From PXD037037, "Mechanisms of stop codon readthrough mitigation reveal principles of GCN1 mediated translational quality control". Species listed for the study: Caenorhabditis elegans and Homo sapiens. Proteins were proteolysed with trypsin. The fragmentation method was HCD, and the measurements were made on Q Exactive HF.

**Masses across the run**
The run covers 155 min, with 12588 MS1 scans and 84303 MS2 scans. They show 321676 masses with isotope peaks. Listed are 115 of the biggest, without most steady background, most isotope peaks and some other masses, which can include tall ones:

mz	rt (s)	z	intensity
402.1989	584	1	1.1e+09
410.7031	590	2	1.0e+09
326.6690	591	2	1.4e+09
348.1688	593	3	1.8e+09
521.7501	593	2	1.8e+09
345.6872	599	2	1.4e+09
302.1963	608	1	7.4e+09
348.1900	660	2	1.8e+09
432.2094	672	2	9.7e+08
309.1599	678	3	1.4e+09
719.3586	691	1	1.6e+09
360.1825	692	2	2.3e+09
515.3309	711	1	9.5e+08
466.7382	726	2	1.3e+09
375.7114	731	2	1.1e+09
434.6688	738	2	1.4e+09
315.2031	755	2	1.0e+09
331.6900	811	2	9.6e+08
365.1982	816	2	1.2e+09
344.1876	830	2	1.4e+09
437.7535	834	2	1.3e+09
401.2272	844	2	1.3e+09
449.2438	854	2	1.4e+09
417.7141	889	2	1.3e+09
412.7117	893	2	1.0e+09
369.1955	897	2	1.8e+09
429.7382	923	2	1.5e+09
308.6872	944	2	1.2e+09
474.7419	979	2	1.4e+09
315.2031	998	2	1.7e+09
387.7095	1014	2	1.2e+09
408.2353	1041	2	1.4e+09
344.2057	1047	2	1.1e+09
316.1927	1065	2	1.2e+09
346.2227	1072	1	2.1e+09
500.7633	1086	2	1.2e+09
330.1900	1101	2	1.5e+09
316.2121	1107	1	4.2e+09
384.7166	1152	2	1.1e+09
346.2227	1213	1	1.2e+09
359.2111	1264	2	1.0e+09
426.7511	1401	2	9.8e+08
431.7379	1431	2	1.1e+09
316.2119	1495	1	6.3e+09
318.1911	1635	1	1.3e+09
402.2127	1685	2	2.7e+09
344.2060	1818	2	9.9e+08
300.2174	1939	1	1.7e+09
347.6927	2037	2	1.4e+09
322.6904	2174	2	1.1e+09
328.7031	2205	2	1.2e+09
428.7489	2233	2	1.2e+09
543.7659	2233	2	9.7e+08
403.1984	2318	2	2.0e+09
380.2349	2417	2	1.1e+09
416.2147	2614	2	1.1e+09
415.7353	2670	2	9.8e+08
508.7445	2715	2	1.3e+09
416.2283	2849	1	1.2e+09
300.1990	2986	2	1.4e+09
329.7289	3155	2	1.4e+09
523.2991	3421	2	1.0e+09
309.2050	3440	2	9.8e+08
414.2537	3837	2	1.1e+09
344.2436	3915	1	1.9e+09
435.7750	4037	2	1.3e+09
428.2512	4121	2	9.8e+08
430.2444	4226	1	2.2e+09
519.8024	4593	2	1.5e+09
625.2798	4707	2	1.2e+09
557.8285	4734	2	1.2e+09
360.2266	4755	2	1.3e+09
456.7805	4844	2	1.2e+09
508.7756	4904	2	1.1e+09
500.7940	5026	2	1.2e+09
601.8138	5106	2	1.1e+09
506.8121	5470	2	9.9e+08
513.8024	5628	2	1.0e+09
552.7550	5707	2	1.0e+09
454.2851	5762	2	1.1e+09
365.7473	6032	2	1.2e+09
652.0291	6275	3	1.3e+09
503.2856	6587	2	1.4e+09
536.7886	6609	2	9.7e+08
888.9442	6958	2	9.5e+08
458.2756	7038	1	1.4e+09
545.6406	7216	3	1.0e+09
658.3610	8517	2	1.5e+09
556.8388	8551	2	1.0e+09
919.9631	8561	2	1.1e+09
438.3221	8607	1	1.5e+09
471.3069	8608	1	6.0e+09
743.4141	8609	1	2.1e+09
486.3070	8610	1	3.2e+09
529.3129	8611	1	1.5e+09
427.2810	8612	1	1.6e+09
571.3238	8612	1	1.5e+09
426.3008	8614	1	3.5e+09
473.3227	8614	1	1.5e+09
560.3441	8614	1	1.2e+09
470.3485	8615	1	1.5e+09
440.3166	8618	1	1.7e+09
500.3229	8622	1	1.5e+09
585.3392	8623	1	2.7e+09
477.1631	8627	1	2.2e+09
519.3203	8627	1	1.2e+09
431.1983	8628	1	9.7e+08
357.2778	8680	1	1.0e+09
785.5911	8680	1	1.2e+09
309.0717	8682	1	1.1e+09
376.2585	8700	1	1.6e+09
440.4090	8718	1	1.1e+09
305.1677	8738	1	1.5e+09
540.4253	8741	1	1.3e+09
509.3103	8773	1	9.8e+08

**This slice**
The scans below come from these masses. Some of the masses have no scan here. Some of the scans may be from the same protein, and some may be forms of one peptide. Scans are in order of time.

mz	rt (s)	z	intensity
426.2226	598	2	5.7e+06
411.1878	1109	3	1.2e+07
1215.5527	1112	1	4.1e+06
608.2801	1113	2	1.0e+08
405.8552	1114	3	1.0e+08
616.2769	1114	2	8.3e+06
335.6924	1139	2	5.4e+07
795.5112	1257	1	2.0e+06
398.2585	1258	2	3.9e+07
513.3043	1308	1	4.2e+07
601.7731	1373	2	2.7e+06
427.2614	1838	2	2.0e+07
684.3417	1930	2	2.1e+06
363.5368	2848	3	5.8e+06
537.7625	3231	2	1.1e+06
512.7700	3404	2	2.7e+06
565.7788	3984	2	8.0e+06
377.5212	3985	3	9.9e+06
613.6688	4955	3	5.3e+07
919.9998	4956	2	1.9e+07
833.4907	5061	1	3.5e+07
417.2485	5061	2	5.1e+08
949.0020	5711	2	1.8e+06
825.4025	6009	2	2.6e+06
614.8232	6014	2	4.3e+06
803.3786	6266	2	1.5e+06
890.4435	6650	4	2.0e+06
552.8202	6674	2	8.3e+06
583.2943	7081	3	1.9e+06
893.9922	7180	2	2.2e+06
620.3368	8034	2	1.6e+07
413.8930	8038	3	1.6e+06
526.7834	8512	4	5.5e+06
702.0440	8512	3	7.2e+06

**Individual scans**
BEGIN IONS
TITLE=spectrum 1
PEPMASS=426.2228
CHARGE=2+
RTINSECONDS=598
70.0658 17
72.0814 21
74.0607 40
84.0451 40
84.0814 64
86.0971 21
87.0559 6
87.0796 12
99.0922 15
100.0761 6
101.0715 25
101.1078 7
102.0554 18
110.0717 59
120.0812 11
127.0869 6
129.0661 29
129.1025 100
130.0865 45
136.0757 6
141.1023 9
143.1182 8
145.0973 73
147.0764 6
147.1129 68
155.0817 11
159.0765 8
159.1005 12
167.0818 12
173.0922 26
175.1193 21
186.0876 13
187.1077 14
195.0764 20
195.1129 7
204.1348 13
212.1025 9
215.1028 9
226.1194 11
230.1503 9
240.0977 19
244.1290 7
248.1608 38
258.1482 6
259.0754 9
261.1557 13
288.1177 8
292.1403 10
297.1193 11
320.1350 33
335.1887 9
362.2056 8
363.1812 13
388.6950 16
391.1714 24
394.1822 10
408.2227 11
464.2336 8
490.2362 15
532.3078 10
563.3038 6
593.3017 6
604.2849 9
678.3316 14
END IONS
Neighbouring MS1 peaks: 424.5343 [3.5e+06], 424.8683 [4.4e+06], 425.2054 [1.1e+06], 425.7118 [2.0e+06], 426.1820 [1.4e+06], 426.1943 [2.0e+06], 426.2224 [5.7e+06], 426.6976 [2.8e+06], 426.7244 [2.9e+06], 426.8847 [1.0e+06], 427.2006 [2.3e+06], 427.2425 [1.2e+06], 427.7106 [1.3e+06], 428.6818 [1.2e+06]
Candidates:
1. [Gln->pyro-Glu]-QAHAVNTK, probability 99%
From: Large ribosomal subunit protein uL4 (rpl-4, O02056)
Peak labels: {"72.0814": "imm. V", "74.0607": "imm. T", "84.0451": "a1", "84.0814": "imm. K-NH3", "87.0559": "imm. N", "101.0715": "imm. Q", "101.1078": "imm. K", "110.0717": "imm. H", "129.1025": "y1-H2O", "130.0865": "y1-NH3", "147.1129": "y1", "155.0817": "a2", "230.1503": "y2-H2O", "248.1608": "y2", "258.1482": "y5-NH3++", "292.1403": "a3", "320.1350": "b3", "335.1887": "y6++", "362.2056": "y3", "391.1714": "b4", "490.2362": "b5", "532.3078": "y5", "604.2849": "b6"}

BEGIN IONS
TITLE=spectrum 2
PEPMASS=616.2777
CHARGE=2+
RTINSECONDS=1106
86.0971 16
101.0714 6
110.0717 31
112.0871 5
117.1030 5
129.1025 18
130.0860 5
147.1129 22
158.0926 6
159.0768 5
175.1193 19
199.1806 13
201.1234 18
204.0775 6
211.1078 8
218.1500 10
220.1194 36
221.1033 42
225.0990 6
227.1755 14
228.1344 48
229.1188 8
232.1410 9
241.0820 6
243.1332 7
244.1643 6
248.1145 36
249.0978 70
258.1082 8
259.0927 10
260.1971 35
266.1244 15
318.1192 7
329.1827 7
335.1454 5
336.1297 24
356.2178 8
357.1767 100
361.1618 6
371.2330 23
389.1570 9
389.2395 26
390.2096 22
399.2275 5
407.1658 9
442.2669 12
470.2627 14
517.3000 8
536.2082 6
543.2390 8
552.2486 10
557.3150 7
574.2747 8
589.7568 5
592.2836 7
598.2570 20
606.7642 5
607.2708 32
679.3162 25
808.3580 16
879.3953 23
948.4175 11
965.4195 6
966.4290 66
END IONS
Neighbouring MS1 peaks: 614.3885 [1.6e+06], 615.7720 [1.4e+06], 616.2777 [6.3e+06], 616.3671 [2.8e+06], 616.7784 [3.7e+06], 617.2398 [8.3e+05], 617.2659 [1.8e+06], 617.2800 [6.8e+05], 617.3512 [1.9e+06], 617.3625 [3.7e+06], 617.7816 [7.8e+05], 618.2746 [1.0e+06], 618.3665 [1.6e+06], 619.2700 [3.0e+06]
Candidates:
1. QHSAESW[Oxidation]GTGR, probability 90%
From: Large ribosomal subunit protein uL4 (rpl-4, O02056)
Peak labels: {"101.0714": "a1", "110.0717": "imm. H", "112.0871": "imm. R-NH3", "158.0926": "y1-NH3", "159.0768": "SA internal", "175.1193": "y1", "225.0990": "HS internal", "232.1410": "y2", "248.1145": "b2-H2O", "249.0978": "b2-NH3", "266.1244": "b2", "335.1454": "b3-H2O", "336.1297": "b3-NH3", "390.2096": "y4", "407.1658": "b4-NH3", "536.2082": "b5-NH3", "543.2390": "y10-H2O++", "552.2486": "y10++", "574.2747": "y5-H2O", "592.2836": "y5", "607.2708": "p-H2O++", "679.3162": "y6", "808.3580": "y7", "879.3953": "y8", "948.4175": "y9-H2O", "966.4290": "y9"}

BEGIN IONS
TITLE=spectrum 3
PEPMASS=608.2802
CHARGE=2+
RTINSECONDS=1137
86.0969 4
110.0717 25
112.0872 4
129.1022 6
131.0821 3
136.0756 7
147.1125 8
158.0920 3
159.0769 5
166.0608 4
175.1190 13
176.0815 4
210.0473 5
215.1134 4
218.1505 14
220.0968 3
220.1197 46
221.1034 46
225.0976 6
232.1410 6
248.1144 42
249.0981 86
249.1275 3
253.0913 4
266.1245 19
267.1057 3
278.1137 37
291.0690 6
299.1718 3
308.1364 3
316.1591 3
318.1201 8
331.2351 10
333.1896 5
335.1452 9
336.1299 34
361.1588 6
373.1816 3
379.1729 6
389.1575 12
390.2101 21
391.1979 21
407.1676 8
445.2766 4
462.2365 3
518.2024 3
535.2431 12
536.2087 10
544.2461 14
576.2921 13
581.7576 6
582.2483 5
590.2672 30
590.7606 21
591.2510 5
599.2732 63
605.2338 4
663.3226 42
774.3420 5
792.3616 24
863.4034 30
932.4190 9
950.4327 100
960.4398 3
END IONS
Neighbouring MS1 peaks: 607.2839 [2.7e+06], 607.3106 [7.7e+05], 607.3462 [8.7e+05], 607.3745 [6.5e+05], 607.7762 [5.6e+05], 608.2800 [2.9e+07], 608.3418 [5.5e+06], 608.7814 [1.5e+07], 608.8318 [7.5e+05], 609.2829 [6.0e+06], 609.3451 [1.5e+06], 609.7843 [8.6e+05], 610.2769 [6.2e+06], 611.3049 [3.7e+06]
Against scan 2, this peptide measures about 15.99 Da lighter. The peaks in common include scan 2's b2, y1, y2 and y4. Moved by the same mass: scan 2's y5 to 576.2921, y6 to 663.3226, y7 to 792.3616, y8 to 863.4034, y9 to 950.4327.
Candidates:
1. QHSAESWGTGR, probability 99%
From: Large ribosomal subunit protein uL4 (rpl-4, O02056)
Peak labels: {"110.0717": "imm. H", "112.0872": "imm. R-NH3", "131.0821": "SA-CO internal", "158.0920": "y1-NH3", "159.0769": "SA internal", "175.1190": "y1", "215.1134": "y2-NH3", "225.0976": "HS internal", "232.1410": "y2", "248.1144": "b2-H2O", "249.0981": "b2-NH3", "266.1245": "b2", "316.1591": "y3-NH3", "333.1896": "y3", "335.1452": "b3-H2O", "336.1299": "b3-NH3", "373.1816": "y4-NH3", "390.2101": "y4", "407.1676": "b4-NH3", "535.2431": "y10-H2O++", "536.2087": "b5-NH3", "544.2461": "y10++", "576.2921": "y5", "599.2732": "p-H2O++", "663.3226": "y6", "792.3616": "y7", "863.4034": "y8", "932.4190": "y9-H2O", "950.4327": "y9"}

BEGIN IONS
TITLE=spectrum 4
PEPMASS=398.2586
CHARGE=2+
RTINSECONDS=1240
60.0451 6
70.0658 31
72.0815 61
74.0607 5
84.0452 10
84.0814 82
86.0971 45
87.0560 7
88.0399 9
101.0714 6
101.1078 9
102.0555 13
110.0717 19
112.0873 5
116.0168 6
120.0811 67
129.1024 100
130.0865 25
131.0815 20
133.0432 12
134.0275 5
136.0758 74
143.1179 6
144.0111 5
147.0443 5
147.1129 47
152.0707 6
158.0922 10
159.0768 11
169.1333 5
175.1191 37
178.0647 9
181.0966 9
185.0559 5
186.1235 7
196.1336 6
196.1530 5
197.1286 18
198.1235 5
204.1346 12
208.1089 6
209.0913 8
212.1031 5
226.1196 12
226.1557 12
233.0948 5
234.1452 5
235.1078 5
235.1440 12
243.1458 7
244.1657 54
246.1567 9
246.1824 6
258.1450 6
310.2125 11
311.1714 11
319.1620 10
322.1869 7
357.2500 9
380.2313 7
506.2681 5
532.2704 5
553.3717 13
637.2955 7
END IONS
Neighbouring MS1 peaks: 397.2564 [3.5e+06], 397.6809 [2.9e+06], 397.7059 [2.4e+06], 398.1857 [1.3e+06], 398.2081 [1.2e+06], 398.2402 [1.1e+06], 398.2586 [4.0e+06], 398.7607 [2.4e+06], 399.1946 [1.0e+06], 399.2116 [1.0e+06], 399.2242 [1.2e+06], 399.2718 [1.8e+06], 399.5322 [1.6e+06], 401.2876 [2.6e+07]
Candidates:
1. KNPVLPK, probability 90%
From: Large ribosomal subunit protein uL4 (rpl-4, O02056)
Peak labels: {"70.0658": "imm. P", "72.0815": "imm. V", "84.0814": "imm. K-NH3", "86.0971": "imm. L/I", "87.0560": "imm. N", "101.1078": "a1", "129.1024": "y1-H2O", "130.0865": "y1-NH3", "147.1129": "y1", "226.1196": "b2-NH3", "226.1557": "y2-H2O", "243.1458": "b2", "244.1657": "y2", "310.2125": "PVL internal", "311.1714": "NPV internal", "322.1869": "b3-H2O", "357.2500": "y3", "553.3717": "y5"}

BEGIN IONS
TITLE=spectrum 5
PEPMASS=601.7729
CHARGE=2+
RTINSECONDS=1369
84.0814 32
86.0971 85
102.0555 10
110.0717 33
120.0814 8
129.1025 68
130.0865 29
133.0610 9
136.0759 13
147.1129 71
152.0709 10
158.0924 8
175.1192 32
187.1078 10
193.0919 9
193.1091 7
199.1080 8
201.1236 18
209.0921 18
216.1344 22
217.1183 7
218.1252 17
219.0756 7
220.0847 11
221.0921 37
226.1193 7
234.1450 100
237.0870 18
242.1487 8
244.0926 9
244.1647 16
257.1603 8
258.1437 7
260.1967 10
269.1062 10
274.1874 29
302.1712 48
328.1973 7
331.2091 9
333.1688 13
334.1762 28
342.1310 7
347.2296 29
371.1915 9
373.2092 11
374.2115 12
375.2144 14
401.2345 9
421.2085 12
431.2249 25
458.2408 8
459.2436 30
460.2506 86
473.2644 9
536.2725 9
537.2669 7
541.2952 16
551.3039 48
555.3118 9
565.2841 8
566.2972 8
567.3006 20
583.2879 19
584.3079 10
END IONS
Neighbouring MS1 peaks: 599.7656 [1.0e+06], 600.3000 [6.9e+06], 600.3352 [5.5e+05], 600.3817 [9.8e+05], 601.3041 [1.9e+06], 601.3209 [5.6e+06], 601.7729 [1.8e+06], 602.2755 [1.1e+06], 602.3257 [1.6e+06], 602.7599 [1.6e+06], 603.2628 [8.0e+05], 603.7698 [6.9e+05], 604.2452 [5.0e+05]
Candidates:
1. HMAESEEELK, probability 90%
From: Nuclear pore complex protein 15 (npp-15, P34343)
Peak labels: {"84.0814": "imm. K-NH3", "86.0971": "imm. L/I", "102.0555": "imm. E", "110.0717": "imm. H", "129.1025": "y1-H2O", "130.0865": "y1-NH3", "147.1129": "y1", "260.1967": "y2", "269.1062": "b2"}

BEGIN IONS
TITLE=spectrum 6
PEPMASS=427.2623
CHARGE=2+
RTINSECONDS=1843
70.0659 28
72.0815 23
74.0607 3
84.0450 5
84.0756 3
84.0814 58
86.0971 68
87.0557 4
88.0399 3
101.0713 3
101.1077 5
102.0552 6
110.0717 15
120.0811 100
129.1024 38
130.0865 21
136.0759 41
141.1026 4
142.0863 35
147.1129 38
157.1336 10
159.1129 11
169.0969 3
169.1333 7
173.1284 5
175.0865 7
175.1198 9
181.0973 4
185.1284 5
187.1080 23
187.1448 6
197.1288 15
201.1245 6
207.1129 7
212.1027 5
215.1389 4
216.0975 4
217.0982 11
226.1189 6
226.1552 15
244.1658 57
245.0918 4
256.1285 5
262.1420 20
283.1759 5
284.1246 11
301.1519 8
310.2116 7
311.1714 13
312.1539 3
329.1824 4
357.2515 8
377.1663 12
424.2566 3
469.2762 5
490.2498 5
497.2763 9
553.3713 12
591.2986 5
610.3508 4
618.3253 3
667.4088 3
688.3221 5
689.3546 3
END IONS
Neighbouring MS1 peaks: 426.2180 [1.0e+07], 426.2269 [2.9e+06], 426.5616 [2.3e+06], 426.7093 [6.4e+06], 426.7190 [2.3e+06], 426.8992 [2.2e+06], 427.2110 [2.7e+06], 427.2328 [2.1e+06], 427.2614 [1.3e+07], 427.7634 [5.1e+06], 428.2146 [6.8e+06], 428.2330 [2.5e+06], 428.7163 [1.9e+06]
Relative to scan 4, this peptide measures about 58.01 Da heavier. Shared peaks include that scan's y1, y2, y3 and y5. Shifted by that mass: scan 4's b2 to 301.1519.
Candidates:
1. K[Carboxymethyl]NPVLPK, probability 75%
2. something unlisted, probability 25%
From: Large ribosomal subunit protein uL4 (rpl-4, O02056), if the peptide is right
Peak labels: {"70.0659": "imm. P", "72.0815": "imm. V", "84.0814": "imm. K-NH3", "86.0971": "imm. L/I", "87.0557": "imm. N", "101.1077": "imm. K", "129.1024": "y1-H2O", "130.0865": "y1-NH3", "147.1129": "y1", "159.1129": "a1", "226.1552": "y2-H2O", "244.1658": "y2", "284.1246": "b2-NH3", "301.1519": "b2", "310.2116": "PVL internal", "311.1714": "NPV internal", "357.2515": "y3", "424.2566": "NPVL internal", "469.2762": "a4", "497.2763": "b4", "553.3713": "y5", "610.3508": "b5", "667.4088": "y6"}

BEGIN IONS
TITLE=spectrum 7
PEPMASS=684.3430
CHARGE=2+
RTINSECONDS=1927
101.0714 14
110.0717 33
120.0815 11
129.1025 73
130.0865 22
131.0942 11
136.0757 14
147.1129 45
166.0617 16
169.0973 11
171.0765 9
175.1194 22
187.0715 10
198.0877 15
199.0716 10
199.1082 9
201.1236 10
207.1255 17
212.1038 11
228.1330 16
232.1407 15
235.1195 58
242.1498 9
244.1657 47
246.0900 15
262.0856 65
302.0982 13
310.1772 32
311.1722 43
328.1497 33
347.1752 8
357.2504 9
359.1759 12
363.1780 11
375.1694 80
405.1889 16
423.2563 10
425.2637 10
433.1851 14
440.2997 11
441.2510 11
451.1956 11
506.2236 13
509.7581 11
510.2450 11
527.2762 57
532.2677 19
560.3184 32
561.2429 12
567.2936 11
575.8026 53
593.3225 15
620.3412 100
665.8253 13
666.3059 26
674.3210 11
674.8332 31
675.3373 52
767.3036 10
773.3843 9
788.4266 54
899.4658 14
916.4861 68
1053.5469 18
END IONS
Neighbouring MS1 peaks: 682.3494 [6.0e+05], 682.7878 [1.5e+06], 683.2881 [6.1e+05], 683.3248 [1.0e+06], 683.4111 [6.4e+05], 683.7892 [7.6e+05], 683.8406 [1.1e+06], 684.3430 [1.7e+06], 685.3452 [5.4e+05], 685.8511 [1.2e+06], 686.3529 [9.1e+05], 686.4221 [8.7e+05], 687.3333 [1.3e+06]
Candidates:
1. ESPHQLDQTVGR as its M+1 isotope, probability 99%
From: MATH (Meprin-associated Traf homology) domain containing (C49A9.6, O44150)
Peak labels: {"101.0714": "imm. Q", "110.0717": "imm. H", "175.1194": "y1", "199.0716": "b2-H2O", "232.1407": "y2", "363.1780": "PHQ internal", "433.1851": "b4-H2O", "451.1956": "b4", "527.2762": "y9++", "560.3184": "y5", "561.2429": "b5-H2O", "567.2936": "y10-NH3++", "575.8026": "y10++", "674.3210": "b6-H2O", "674.8332": "p-H2O++", "675.3373": "y6", "788.4266": "y7", "899.4658": "y8-NH3", "916.4861": "y8", "1053.5469": "y9"}

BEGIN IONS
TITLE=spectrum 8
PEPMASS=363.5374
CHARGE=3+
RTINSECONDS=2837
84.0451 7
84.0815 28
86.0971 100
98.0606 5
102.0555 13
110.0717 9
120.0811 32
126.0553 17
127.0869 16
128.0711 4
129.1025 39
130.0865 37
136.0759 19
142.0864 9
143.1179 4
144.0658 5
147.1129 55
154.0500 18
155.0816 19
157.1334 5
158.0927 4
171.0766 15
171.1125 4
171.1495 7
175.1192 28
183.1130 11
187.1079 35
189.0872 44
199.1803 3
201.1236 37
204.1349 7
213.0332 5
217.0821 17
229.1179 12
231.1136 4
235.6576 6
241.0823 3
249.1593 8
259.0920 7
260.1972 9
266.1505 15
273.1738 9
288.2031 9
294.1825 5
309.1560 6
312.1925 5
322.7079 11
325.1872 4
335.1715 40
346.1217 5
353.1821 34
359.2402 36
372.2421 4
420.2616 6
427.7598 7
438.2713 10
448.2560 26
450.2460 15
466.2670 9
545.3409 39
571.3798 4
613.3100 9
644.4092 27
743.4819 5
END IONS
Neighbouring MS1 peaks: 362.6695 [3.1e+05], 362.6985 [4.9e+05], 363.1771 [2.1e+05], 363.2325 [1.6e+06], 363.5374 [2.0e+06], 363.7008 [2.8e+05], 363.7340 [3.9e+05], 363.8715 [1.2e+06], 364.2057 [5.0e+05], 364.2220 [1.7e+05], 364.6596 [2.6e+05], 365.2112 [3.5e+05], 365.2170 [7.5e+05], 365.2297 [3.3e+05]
Candidates:
1. SEEVVK[Carboxymethyl]AIR, probability 75%
2. something unlisted, probability 25%
From: Large ribosomal subunit protein uL4 (rpl-4, O02056), if the peptide is right
Peak labels: {"84.0451": "imm. E-H2O", "86.0971": "imm. L/I", "102.0555": "imm. E", "158.0927": "y1-NH3", "175.1192": "y1", "189.0872": "a2", "217.0821": "b2", "273.1738": "y4++", "288.2031": "y2", "322.7079": "y5++", "346.1217": "b3", "359.2402": "y3", "372.2421": "y6++", "427.7598": "y7-H2O++", "545.3409": "y4", "644.4092": "y5", "743.4819": "y6"}

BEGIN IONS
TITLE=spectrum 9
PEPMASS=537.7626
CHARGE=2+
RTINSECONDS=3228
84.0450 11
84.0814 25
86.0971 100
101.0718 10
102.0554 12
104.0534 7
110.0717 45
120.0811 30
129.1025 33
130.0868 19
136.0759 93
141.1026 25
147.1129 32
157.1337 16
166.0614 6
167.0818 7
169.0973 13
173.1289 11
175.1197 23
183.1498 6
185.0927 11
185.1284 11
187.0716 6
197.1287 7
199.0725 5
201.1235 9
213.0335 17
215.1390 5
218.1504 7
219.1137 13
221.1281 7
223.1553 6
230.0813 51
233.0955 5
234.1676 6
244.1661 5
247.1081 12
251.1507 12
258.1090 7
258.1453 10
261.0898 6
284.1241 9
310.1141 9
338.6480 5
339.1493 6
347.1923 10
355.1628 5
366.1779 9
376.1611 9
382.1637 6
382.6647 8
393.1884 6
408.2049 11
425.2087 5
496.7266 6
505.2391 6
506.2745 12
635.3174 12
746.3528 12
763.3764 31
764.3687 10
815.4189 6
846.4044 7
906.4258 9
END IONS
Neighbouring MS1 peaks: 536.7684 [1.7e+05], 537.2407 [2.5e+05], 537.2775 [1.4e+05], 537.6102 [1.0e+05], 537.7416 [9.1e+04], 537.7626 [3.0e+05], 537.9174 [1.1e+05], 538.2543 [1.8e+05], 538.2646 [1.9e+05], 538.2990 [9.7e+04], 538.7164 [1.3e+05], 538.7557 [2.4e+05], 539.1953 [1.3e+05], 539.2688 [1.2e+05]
Candidates:
1. PADAMELAEK, probability 70%
2. something unlisted, probability 30%
From: Nuclear pore complex protein 15 (npp-15, P34343), if the peptide is right
Peak labels: {"84.0450": "imm. E-H2O", "84.0814": "imm. K-NH3", "86.0971": "imm. L/I", "102.0554": "imm. E", "104.0534": "imm. M", "129.1025": "y1-H2O", "130.0868": "y1-NH3", "141.1026": "a2", "147.1129": "y1", "169.0973": "b2", "258.1090": "ADA internal", "258.1453": "y2-H2O", "284.1241": "b3", "347.1923": "y3", "355.1628": "b4", "906.4258": "y8"}

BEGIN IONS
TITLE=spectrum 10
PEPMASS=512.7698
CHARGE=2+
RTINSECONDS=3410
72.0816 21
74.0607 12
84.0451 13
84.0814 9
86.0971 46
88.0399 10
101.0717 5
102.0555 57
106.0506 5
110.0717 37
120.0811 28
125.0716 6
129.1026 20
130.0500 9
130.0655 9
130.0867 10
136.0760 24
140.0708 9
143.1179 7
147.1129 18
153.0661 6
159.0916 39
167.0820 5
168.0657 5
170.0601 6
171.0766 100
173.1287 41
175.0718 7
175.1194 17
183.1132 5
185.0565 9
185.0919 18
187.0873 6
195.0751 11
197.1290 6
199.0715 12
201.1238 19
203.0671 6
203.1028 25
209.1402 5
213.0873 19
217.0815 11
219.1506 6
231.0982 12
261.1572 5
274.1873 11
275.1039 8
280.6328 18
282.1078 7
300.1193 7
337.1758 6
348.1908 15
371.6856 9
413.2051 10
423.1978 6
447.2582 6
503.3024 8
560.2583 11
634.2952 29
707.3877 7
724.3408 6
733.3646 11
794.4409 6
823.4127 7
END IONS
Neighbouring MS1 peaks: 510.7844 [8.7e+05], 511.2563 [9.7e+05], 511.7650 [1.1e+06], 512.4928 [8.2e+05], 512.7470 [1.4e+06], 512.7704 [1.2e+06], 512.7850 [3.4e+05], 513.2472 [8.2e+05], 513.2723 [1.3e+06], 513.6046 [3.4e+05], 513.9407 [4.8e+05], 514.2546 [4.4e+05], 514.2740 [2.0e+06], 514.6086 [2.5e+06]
Candidates:
1. TESLFVSNK, probability 99%
From: MATH (Meprin-associated Traf homology) domain containing (C49A9.6, O44150)
Peak labels: {"72.0816": "imm. V", "74.0607": "a1", "84.0451": "imm. E-H2O", "84.0814": "imm. K-NH3", "86.0971": "imm. L/I", "102.0555": "imm. E", "120.0811": "imm. F", "129.1026": "y1-H2O", "130.0867": "y1-NH3", "147.1129": "y1", "203.1028": "a2", "213.0873": "b2-H2O", "231.0982": "b2", "261.1572": "y2", "300.1193": "b3-H2O", "348.1908": "y3", "413.2051": "b4-H2O", "447.2582": "y4", "794.4409": "y7"}

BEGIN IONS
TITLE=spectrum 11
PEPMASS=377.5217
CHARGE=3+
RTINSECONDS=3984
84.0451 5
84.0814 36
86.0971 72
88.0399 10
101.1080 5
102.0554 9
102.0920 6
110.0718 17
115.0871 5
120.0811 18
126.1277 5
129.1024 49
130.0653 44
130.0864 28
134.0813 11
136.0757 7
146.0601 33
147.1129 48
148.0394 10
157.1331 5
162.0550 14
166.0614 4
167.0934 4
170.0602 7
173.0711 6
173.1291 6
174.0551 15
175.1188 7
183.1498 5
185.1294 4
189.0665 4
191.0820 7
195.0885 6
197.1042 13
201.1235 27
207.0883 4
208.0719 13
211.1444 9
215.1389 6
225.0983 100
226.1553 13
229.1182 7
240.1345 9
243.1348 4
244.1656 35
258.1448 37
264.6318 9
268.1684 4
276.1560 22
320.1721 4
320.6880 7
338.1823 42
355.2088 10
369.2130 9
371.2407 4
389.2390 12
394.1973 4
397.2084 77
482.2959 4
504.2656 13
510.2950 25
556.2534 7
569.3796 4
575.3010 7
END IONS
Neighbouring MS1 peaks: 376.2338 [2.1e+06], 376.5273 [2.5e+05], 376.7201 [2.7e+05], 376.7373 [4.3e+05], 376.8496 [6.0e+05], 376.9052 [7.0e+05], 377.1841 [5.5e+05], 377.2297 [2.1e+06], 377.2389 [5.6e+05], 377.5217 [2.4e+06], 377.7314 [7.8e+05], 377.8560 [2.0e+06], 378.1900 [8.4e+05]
Candidates:
1. SHLW[Dioxidation]ADIEK, probability 90%
From: Large ribosomal subunit protein uL4 (rpl-4, O02056)
Peak labels: {"84.0451": "imm. E-H2O", "84.0814": "imm. K-NH3", "86.0971": "imm. L/I", "88.0399": "imm. D", "101.1080": "imm. K", "102.0554": "imm. E", "110.0718": "imm. H", "129.1024": "y1-H2O", "130.0864": "y1-NH3", "147.1129": "y1", "197.1042": "a2", "201.1235": "DI-CO internal", "207.0883": "b2-H2O", "215.1389": "IE-CO internal", "225.0983": "b2", "229.1182": "DI internal", "243.1348": "IE internal", "258.1448": "y2-H2O", "276.1560": "y2", "320.1721": "b3-H2O", "338.1823": "b3", "389.2390": "y3", "504.2656": "y4", "556.2534": "b4", "575.3010": "y5"}

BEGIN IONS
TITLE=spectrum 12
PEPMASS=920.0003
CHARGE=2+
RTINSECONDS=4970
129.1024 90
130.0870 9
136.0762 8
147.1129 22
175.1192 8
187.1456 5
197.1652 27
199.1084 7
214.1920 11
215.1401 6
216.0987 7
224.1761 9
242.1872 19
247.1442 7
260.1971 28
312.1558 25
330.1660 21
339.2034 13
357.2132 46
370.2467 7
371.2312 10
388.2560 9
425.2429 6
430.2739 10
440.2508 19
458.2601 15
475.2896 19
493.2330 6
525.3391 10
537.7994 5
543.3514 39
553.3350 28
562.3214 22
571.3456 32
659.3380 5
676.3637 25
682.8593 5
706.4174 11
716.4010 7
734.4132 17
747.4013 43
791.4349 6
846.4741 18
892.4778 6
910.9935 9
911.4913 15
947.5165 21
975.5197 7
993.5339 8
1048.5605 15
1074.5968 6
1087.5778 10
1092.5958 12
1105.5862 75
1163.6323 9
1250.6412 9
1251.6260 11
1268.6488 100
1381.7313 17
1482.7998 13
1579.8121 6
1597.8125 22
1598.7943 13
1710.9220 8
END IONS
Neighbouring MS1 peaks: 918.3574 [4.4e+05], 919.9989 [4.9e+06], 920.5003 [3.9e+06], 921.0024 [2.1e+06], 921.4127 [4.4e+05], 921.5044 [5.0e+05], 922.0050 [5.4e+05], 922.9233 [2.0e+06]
Candidates:
1. KLDTIYGTTVANSSQLK, probability 99%
From: Large ribosomal subunit protein uL4 (rpl-4, O02056)
Peak labels: {"129.1024": "y1-H2O", "130.0870": "y1-NH3", "136.0762": "imm. Y", "147.1129": "y1", "187.1456": "TI-CO internal", "214.1920": "a2", "215.1401": "TI internal", "216.0987": "SQ internal", "224.1761": "b2-H2O", "242.1872": "b2", "260.1971": "y2", "312.1558": "LDT-H2O internal", "330.1660": "LDT internal", "339.2034": "b3-H2O", "357.2132": "b3", "370.2467": "y3-H2O", "371.2312": "y3-NH3", "388.2560": "y3", "440.2508": "b4-H2O", "458.2601": "b4", "475.2896": "y4", "493.2330": "DTIY internal", "537.7994": "b10-H2O++", "543.3514": "a5", "553.3350": "b5-H2O", "562.3214": "y5", "571.3456": "b5", "659.3380": "y6-NH3", "676.3637": "y6", "682.8593": "b13++", "706.4174": "a6", "716.4010": "b6-H2O", "734.4132": "b6", "747.4013": "y7", "791.4349": "b7", "846.4741": "y8", "892.4778": "b8", "910.9935": "p-H2O++", "911.4913": "p-NH3++", "947.5165": "y9", "975.5197": "b9-H2O", "993.5339": "b9", "1048.5605": "y10", "1074.5968": "b10-H2O", "1087.5778": "y11-H2O", "1092.5958": "b10", "1105.5862": "y11", "1163.6323": "b11", "1250.6412": "y12-H2O", "1251.6260": "y12-NH3", "1268.6488": "y12", "1381.7313": "y13", "1579.8121": "b15", "1597.8125": "y15"}

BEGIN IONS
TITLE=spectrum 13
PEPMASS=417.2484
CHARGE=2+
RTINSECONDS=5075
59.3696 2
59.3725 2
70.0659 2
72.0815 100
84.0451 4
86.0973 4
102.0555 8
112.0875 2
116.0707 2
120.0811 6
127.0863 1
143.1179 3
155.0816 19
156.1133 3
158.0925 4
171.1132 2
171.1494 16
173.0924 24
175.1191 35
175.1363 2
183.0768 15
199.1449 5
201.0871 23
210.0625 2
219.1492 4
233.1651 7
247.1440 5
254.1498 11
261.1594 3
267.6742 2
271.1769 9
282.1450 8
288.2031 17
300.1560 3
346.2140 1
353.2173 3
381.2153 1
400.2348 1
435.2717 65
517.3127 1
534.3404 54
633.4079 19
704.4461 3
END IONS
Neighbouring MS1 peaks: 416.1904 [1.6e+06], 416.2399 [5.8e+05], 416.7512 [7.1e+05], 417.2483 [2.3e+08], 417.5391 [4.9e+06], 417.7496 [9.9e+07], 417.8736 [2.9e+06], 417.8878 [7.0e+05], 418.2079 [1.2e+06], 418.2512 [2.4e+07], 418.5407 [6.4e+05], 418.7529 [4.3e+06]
Candidates:
1. EAVVFLR, probability 99%
From: Large ribosomal subunit protein uL4 (rpl-4, O02056)
Peak labels: {"72.0815": "imm. V", "84.0451": "imm. E-H2O", "86.0973": "imm. L/I", "102.0555": "a1", "112.0875": "imm. R-NH3", "120.0811": "imm. F", "143.1179": "AV-CO internal", "158.0925": "y1-NH3", "171.1132": "AV internal", "171.1494": "VV-CO internal", "173.0924": "a2", "175.1191": "y1", "183.0768": "b2-H2O", "199.1449": "VV internal", "201.0871": "b2", "219.1492": "VF-CO internal", "233.1651": "FL-CO internal", "247.1440": "VF internal", "261.1594": "FL internal", "267.6742": "y4++", "271.1769": "y2-NH3", "282.1450": "b3-H2O", "288.2031": "y2", "300.1560": "b3", "346.2140": "VVF internal", "381.2153": "b4-H2O", "435.2717": "y3", "517.3127": "y4-NH3", "534.3404": "y4", "633.4079": "y5", "704.4461": "y6"}

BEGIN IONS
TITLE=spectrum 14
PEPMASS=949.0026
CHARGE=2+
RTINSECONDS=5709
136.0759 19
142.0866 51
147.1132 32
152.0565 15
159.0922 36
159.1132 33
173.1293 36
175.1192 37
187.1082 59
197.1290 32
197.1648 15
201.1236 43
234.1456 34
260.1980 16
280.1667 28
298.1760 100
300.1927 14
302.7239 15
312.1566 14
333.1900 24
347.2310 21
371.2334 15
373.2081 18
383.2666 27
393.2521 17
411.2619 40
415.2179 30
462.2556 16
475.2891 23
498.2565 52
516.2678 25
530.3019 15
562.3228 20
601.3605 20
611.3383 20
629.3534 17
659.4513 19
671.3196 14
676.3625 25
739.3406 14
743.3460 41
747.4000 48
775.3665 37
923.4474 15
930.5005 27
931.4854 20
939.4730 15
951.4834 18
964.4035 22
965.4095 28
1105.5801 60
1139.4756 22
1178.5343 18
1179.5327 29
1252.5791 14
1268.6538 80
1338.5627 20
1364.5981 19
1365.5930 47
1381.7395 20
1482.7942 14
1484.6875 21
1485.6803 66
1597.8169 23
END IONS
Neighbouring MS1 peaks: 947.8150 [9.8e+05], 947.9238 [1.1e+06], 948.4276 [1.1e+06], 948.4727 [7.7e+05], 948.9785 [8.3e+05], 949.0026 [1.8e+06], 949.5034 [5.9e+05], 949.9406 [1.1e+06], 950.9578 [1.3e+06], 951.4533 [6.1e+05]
Against scan 12, this peptide measures about 58.00 Da heavier. The peaks in common include that scan's y4, y5, y6, y7, y11, y12, y13 and y15. Shifted by that mass: that scan's b2 to 300.1927, b3 to 415.2179, b4 to 516.2678, b5 to 629.3534.
Candidates:
1. K[Carboxymethyl]LDTIYGTTVANSSQLK, probability 75%
2. something unlisted, probability 25%
From: Large ribosomal subunit protein uL4 (rpl-4, O02056), if the peptide is right
Peak labels: {"136.0759": "imm. Y", "147.1132": "y1", "159.1132": "a1", "260.1980": "y2", "300.1927": "b2", "371.2334": "y3-NH3", "373.2081": "TTVA internal", "415.2179": "b3", "475.2891": "y4", "498.2565": "b4-H2O", "516.2678": "b4", "562.3228": "y5", "601.3605": "a5", "611.3383": "b5-H2O", "629.3534": "b5", "676.3625": "y6", "747.4000": "y7", "930.5005": "y9-NH3", "1105.5801": "y11", "1268.6538": "y12", "1381.7395": "y13", "1482.7942": "y14", "1597.8169": "y15"}

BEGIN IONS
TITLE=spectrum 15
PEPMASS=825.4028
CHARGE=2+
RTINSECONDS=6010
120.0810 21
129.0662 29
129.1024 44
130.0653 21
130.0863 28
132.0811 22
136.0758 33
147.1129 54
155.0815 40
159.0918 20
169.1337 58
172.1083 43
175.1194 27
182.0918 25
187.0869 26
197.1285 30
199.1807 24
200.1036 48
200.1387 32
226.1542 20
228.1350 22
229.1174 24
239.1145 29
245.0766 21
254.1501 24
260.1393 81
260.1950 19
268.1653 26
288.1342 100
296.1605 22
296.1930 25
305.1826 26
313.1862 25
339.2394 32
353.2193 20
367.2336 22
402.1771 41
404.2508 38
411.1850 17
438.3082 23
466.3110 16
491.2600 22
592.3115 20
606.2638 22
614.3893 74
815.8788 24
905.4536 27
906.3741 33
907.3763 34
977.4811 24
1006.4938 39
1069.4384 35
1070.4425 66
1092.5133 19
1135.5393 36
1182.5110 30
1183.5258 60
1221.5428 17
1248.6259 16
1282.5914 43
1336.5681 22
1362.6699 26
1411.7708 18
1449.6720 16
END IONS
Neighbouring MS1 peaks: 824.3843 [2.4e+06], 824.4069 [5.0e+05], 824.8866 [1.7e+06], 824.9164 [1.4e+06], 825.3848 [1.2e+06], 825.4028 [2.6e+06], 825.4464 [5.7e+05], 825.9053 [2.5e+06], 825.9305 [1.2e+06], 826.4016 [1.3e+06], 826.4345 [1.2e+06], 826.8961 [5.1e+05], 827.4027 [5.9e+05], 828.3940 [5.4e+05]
Candidates:
1. TWNLETGQQTWSAK, probability 99%
From: WD repeat-containing protein 74 (CELE_T06E6.1, O45757)
Peak labels: {"129.1024": "y1-H2O", "130.0863": "y1-NH3", "147.1129": "y1", "159.0918": "imm. W", "200.1387": "y2-H2O", "260.1393": "a2", "288.1342": "b2", "305.1826": "y3", "402.1771": "b3", "491.2600": "y4", "592.3115": "y5", "905.4536": "y8", "1006.4938": "y9", "1135.5393": "y10", "1248.6259": "y11", "1362.6699": "y12"}
Likely also present: LGPVVIYGQDAEC[Carbamidomethyl]AR/2 at m/z 824.41, with y1 175.1194, b3 268.1653, b4 367.2336, y5 606.2638, y8 906.3741, y9 1069.4384

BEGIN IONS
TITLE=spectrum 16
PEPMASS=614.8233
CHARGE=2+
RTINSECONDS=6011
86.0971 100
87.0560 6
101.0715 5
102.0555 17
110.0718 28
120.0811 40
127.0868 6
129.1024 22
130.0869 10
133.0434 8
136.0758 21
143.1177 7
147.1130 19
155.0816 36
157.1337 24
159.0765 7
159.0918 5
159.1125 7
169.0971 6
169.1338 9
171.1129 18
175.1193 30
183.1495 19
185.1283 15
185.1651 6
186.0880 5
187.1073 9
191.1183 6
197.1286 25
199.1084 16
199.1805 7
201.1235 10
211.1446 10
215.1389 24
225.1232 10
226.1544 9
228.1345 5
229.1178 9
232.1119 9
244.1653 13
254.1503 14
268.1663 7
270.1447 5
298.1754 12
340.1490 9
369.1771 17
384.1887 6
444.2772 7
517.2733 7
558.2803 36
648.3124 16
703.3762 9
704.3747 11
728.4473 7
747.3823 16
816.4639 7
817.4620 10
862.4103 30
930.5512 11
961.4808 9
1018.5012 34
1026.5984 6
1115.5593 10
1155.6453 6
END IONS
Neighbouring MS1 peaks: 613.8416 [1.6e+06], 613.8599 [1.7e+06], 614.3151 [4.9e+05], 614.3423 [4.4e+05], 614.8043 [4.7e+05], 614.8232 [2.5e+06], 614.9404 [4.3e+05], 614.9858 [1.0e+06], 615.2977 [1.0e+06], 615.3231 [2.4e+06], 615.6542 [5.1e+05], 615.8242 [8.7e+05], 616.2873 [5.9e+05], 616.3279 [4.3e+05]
Candidates:
1. IPGVDVMNVER, probability 99%
From: Large ribosomal subunit protein uL4 (rpl-4, O02056)
Peak labels: {"86.0971": "imm. L/I", "87.0560": "imm. N", "102.0555": "imm. E", "175.1193": "y1", "183.1495": "a2", "211.1446": "b2", "254.1503": "PGV internal", "268.1663": "b3", "369.1771": "PGVD internal", "517.2733": "y4", "558.2803": "y10++", "648.3124": "y5", "747.3823": "y6", "862.4103": "y7", "961.4808": "y8", "1018.5012": "y9", "1115.5593": "y10"}

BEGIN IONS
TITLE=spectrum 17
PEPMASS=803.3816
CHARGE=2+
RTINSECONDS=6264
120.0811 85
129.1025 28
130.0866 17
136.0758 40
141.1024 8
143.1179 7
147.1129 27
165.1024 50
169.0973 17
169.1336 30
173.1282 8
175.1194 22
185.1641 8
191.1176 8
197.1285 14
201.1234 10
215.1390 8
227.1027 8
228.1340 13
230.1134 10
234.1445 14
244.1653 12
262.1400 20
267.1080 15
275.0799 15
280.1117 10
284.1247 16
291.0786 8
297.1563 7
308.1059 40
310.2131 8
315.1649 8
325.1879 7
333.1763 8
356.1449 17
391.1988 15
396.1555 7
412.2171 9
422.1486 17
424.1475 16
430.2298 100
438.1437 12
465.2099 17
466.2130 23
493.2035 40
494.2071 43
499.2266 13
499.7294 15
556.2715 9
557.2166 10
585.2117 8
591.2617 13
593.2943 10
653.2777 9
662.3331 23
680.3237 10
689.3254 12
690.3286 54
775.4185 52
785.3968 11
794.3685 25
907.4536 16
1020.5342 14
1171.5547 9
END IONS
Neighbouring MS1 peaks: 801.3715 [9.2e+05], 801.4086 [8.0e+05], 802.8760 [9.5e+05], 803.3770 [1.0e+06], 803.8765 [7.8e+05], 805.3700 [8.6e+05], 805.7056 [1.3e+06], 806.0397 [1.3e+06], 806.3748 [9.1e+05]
Candidates:
1. FC[Carbamidomethyl]NYLINSYPADK as its M+1 isotope, probability 99%
From: Nuclear pore complex protein 15 (npp-15, P34343)
Peak labels: {"120.0811": "imm. F", "129.1025": "y1-H2O", "130.0866": "y1-NH3", "136.0758": "imm. Y", "147.1129": "y1", "262.1400": "y2", "280.1117": "a2", "284.1247": "PAD internal", "308.1059": "b2", "315.1649": "y3-H2O", "333.1763": "y3", "391.1988": "NYL internal", "412.2171": "y4-H2O", "422.1486": "b3", "430.2298": "y4", "438.1437": "C[Carbamidomethyl]NY internal", "557.2166": "a4", "585.2117": "b4", "593.2943": "y5", "680.3237": "y6", "794.3685": "y7", "907.4536": "y8", "1020.5342": "y9"}

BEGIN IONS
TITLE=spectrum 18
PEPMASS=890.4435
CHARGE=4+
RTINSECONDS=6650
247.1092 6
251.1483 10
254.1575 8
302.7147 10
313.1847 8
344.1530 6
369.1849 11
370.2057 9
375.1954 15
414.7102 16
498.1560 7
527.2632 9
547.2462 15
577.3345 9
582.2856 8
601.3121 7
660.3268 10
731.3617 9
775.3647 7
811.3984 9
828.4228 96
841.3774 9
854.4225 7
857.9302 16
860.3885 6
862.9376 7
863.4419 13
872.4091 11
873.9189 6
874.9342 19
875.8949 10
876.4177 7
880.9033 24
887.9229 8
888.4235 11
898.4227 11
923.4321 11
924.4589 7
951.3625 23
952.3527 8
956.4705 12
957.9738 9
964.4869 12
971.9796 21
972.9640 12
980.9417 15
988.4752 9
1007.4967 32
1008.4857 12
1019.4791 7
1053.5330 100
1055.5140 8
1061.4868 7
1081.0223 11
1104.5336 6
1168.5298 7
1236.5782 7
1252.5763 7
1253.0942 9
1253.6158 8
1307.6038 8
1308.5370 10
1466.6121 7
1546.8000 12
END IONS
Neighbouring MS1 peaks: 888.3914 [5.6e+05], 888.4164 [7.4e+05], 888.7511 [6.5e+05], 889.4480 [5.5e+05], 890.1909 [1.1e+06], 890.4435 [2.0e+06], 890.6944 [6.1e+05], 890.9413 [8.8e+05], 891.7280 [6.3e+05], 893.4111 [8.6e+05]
Candidates:
1. APPPTQQHVAPHQFTTGFAFSQQPQPALGDAER as its M+2 isotope, probability 85%
2. something unlisted, probability 15%
From: Phosphatidylinositol-binding clathrin assembly protein unc-11 (unc-11, Q9XZI6)
Peak labels: {"344.1530": "SQQ internal", "375.1954": "y3", "414.7102": "y8++", "527.2632": "y10++", "547.2462": "y5", "582.2856": "y11-H2O++", "660.3268": "y6", "731.3617": "y7", "811.3984": "y8-NH3", "828.4228": "y8", "872.4091": "y16-H2O++", "898.4227": "b17++", "956.4705": "y9", "971.9796": "b18++", "1007.4967": "b19++", "1053.5330": "y10", "1081.0223": "b20++", "1252.5763": "b23++"}

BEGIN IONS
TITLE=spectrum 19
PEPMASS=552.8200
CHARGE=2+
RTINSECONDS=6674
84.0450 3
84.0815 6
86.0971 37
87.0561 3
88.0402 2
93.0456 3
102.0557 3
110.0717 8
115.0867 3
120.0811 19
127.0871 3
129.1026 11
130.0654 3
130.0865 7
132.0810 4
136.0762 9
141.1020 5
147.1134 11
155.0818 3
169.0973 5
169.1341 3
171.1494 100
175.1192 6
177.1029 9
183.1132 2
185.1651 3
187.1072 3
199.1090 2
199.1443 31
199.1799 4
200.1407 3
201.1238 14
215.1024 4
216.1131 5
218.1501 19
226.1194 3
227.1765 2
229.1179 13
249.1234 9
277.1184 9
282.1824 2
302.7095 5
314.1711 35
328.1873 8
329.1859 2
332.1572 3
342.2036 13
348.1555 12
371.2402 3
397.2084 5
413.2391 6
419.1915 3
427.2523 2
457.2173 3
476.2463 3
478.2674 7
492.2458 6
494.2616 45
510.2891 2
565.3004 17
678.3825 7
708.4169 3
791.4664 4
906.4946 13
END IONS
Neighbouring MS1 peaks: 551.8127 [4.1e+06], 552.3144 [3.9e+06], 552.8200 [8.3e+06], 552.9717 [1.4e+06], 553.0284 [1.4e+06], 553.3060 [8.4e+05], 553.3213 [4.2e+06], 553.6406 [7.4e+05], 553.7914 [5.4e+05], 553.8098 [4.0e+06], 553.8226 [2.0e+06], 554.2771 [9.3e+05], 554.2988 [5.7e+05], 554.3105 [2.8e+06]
Candidates: unidentified

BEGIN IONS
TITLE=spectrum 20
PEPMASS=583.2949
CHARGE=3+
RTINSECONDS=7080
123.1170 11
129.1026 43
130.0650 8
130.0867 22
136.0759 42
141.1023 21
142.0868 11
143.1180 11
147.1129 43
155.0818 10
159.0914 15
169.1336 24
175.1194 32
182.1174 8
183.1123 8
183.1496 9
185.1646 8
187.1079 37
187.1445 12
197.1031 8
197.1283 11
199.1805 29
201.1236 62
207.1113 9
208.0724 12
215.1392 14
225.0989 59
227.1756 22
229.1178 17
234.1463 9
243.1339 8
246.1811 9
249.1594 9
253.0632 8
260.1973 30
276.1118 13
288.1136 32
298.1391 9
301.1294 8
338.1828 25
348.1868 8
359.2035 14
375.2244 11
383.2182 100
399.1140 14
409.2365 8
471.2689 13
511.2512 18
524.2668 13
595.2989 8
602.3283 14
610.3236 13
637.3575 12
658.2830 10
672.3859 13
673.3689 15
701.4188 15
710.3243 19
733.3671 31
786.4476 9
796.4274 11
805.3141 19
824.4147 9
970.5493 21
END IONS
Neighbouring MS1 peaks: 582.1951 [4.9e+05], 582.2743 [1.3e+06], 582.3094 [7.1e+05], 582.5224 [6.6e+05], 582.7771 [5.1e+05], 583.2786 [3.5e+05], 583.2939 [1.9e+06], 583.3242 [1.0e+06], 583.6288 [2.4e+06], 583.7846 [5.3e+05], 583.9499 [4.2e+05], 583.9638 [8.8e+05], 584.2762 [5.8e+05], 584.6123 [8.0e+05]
Against scan 11, this peptide measures about 617.32 Da heavier. Recurring here: scan 11's b2, b3 and y1.
Candidates:
1. SHLWADIEK[Carboxymethyl]VYNSK, probability 75%
2. something unlisted, probability 25%
From: Large ribosomal subunit protein uL4 (rpl-4, O02056), if the peptide is right
Peak labels: {"129.1026": "y1-H2O", "130.0867": "y1-NH3", "136.0759": "imm. Y", "147.1129": "y1", "159.0914": "imm. W", "197.1031": "a2", "225.0989": "b2", "234.1463": "y2", "338.1828": "b3", "348.1868": "y3", "511.2512": "y4", "524.2668": "b4", "595.2989": "b5", "610.3236": "y5", "710.3243": "b6", "796.4274": "y6"}

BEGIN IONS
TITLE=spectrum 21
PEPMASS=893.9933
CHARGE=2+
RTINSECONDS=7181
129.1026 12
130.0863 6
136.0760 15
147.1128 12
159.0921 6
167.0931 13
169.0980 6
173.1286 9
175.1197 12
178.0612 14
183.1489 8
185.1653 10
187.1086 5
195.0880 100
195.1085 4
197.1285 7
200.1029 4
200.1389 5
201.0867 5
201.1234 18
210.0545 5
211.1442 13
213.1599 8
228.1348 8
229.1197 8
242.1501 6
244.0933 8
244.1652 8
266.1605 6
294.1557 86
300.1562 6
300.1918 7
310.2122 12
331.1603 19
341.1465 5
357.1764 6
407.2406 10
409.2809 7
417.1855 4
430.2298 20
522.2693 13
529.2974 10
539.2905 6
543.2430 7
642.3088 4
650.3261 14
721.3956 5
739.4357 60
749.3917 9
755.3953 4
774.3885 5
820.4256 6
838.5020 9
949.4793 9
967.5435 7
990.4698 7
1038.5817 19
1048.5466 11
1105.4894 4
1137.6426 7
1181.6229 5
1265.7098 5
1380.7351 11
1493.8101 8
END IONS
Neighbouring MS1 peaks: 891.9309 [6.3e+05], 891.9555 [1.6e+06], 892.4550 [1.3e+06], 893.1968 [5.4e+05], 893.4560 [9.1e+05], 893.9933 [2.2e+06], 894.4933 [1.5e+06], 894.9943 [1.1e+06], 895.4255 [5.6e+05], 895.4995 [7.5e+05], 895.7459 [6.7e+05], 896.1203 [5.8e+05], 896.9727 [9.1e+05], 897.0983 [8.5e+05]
Candidates:
1. GHVIDQVAEVPLVVSD[Dehydrated]K, probability 80%
2. GHVIDQVAEVPLVVS[Dehydrated]DK, probability 10%
From: Large ribosomal subunit protein uL4 (rpl-4, O02056)
Peak labels under the best match: {"129.1026": "y1-H2O", "130.0863": "y1-NH3", "147.1128": "y1", "167.0931": "a2", "169.0980": "VS-H2O internal", "183.1489": "PL-CO internal", "185.1653": "VI-CO internal", "187.1086": "VS internal", "195.0880": "b2", "197.1285": "VP internal", "200.1389": "QV-CO internal", "201.0867": "AE internal", "201.1234": "ID-CO internal", "211.1442": "PL internal", "213.1599": "VI internal", "228.1348": "QV internal", "229.1197": "ID internal", "244.0933": "DQ internal", "266.1605": "a3", "294.1557": "b3", "300.1562": "VAE internal", "310.2122": "VPL internal", "331.1603": "y3", "357.1764": "IDQ internal", "407.2406": "b4", "409.2809": "VPLV internal", "430.2298": "y4", "522.2693": "b5", "529.2974": "y5", "650.3261": "b6", "721.3956": "a7", "739.4357": "y7", "749.3917": "b7", "820.4256": "b8", "838.5020": "y8", "949.4793": "b9", "967.5435": "y9", "1038.5817": "y10", "1048.5466": "b10", "1137.6426": "y11", "1265.7098": "y12", "1380.7351": "y13", "1493.8101": "y14"}

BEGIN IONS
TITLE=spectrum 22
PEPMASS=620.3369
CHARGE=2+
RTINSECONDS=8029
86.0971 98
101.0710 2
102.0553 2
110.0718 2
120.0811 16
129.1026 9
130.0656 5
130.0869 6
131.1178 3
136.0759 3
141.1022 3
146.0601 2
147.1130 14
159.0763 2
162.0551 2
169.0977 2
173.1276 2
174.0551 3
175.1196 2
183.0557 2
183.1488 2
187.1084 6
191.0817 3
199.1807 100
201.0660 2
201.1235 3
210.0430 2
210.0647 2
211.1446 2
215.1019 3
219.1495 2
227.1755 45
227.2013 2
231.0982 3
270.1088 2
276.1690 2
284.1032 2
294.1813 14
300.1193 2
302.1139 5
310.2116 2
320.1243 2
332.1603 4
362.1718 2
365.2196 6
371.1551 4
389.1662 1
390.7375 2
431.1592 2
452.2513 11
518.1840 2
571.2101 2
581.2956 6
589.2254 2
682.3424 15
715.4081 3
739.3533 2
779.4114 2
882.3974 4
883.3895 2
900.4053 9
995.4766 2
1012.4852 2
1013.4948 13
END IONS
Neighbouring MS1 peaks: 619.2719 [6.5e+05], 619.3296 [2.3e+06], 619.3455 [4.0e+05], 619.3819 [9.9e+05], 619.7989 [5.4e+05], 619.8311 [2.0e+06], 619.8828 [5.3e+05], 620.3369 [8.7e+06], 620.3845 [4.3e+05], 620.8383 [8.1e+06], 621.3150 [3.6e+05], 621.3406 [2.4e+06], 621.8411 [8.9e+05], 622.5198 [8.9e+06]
Candidates:
1. LIIW[Dioxidation]TESAFK, probability 90%
From: Large ribosomal subunit protein uL4 (rpl-4, O02056)
Peak labels: {"86.0971": "imm. L/I", "102.0553": "imm. E", "120.0811": "imm. F", "129.1026": "y1-H2O", "130.0869": "y1-NH3", "147.1130": "y1", "159.0763": "SA internal", "199.1807": "a2", "227.1755": "b2", "231.0982": "TE internal", "276.1690": "y2-H2O", "294.1813": "y2", "302.1139": "W[Dioxidation]T-H2O internal", "320.1243": "W[Dioxidation]T internal", "332.1603": "IW[Dioxidation] internal", "365.2196": "y3", "389.1662": "TESA internal", "452.2513": "y4", "581.2956": "y5", "682.3424": "y6", "882.3974": "y7-H2O", "883.3895": "y7-NH3", "900.4053": "y7", "995.4766": "y8-H2O", "1013.4948": "y8"}

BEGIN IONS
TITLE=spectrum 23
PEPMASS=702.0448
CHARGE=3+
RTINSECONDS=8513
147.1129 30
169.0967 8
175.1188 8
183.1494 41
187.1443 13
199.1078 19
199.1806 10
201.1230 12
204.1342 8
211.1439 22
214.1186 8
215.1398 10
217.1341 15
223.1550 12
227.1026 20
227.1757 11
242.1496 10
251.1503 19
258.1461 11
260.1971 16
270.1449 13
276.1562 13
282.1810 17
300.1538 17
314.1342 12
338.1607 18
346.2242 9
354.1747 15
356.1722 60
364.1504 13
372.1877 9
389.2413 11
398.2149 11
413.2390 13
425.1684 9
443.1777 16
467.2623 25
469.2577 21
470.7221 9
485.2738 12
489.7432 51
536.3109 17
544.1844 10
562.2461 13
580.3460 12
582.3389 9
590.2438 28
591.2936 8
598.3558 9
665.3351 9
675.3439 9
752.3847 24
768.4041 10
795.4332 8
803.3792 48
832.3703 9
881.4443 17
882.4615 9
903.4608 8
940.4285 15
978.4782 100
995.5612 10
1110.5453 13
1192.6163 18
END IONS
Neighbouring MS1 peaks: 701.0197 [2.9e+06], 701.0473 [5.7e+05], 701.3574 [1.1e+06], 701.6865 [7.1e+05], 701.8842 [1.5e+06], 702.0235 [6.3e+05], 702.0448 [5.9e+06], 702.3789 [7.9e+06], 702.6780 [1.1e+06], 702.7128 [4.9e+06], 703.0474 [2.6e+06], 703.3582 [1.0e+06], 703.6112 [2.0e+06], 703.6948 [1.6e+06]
Candidates:
1. AFHLLADLLAVHPDSDELK, probability 99%
From: Nuclear pore complex protein 15 (npp-15, P34343)
Peak labels: {"147.1129": "y1", "260.1971": "y2", "300.1538": "LAD internal", "338.1607": "b3-H2O", "356.1722": "b3", "389.2413": "y3", "413.2390": "LLAD internal", "469.2577": "b4", "470.7221": "y8++", "582.3389": "b5", "591.2936": "y5", "768.4041": "b7", "803.3792": "y7", "1110.5453": "y10"}
Likely also present: AAAGTILQSVTIPESEFIEK/3 at m/z 702.04, with b3 214.1186, y2 276.1562, b5 372.1877, b6 485.2738, y4 536.3109, b7 598.3558, y6 752.3847, y8 978.4782, y10 1192.6163

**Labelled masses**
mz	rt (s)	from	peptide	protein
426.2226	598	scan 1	[Gln->pyro-Glu]-QAHAVNTK	rpl-4
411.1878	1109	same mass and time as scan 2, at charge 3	QHSAESW[Oxidation]GTGR	rpl-4
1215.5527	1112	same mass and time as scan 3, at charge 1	QHSAESWGTGR	rpl-4
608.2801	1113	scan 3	QHSAESWGTGR	rpl-4
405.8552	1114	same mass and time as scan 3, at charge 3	QHSAESWGTGR	rpl-4
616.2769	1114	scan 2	QHSAESW[Oxidation]GTGR	rpl-4
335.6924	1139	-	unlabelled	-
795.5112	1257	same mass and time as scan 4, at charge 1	KNPVLPK	rpl-4
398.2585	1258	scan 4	KNPVLPK	rpl-4
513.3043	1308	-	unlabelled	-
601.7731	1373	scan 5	HMAESEEELK	npp-15
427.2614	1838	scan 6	K[Carboxymethyl]NPVLPK (uncertain)	rpl-4, if the peptide is right
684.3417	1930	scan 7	ESPHQLDQTVGR as its M+1 isotope	C49A9.6
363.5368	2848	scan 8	SEEVVK[Carboxymethyl]AIR (uncertain)	rpl-4, if the peptide is right
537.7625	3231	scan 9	PADAMELAEK (uncertain)	npp-15, if the peptide is right
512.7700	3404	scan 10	TESLFVSNK	C49A9.6
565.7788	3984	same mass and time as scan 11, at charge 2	SHLW[Dioxidation]ADIEK	rpl-4
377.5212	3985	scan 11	SHLW[Dioxidation]ADIEK	rpl-4
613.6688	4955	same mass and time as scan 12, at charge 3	KLDTIYGTTVANSSQLK	rpl-4
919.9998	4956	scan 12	KLDTIYGTTVANSSQLK	rpl-4
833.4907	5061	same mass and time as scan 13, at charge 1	EAVVFLR	rpl-4
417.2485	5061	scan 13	EAVVFLR	rpl-4
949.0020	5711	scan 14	K[Carboxymethyl]LDTIYGTTVANSSQLK (uncertain)	rpl-4, if the peptide is right
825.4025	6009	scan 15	TWNLETGQQTWSAK	WD repeat-containing protein 74 (O45757)
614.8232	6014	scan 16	IPGVDVMNVER	rpl-4
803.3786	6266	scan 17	FC[Carbamidomethyl]NYLINSYPADK as its M+1 isotope	npp-15
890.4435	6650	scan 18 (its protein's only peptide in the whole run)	APPPTQQHVAPHQFTTGFAFSQQPQPALGDAER as its M+2 isotope	unc-11 (rests on one peptide)
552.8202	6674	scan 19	unlabelled	-
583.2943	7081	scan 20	SHLWADIEK[Carboxymethyl]VYNSK (uncertain)	rpl-4, if the peptide is right
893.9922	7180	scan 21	GHVIDQVAEVPLVVSD[Dehydrated]K (site uncertain)	rpl-4
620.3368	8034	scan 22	LIIW[Dioxidation]TESAFK	rpl-4
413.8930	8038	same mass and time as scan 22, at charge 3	LIIW[Dioxidation]TESAFK	rpl-4
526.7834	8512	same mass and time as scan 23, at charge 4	AFHLLADLLAVHPDSDELK	npp-15
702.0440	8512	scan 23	AFHLLADLLAVHPDSDELK	npp-15

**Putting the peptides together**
- Scans 1, 2, 3, 4, 11, 12, 13, 16, 21 and 22: 9 peptides of Large ribosomal subunit protein uL4 (rpl-4, O02056). These scans cover residues 49-56, 60-70, 140-156, 165-171, 173-181, 223-233, 248-274 and 307-313 of its 345 residues. Scans 6, 8, 14 and 20 may belong here too.
- Scans 5, 17 and 23: 3 peptides of Nuclear pore complex protein 15 (npp-15, P34343). These scans cover residues 494-503, 962-980 and 1014-1026 of its 1129 residues. Scan 9 may belong here too.
- Scans 7 and 10: 2 peptides of MATH (Meprin-associated Traf homology) domain containing (C49A9.6, O44150). These scans cover residues 174-185 and 239-247 of its 360 residues.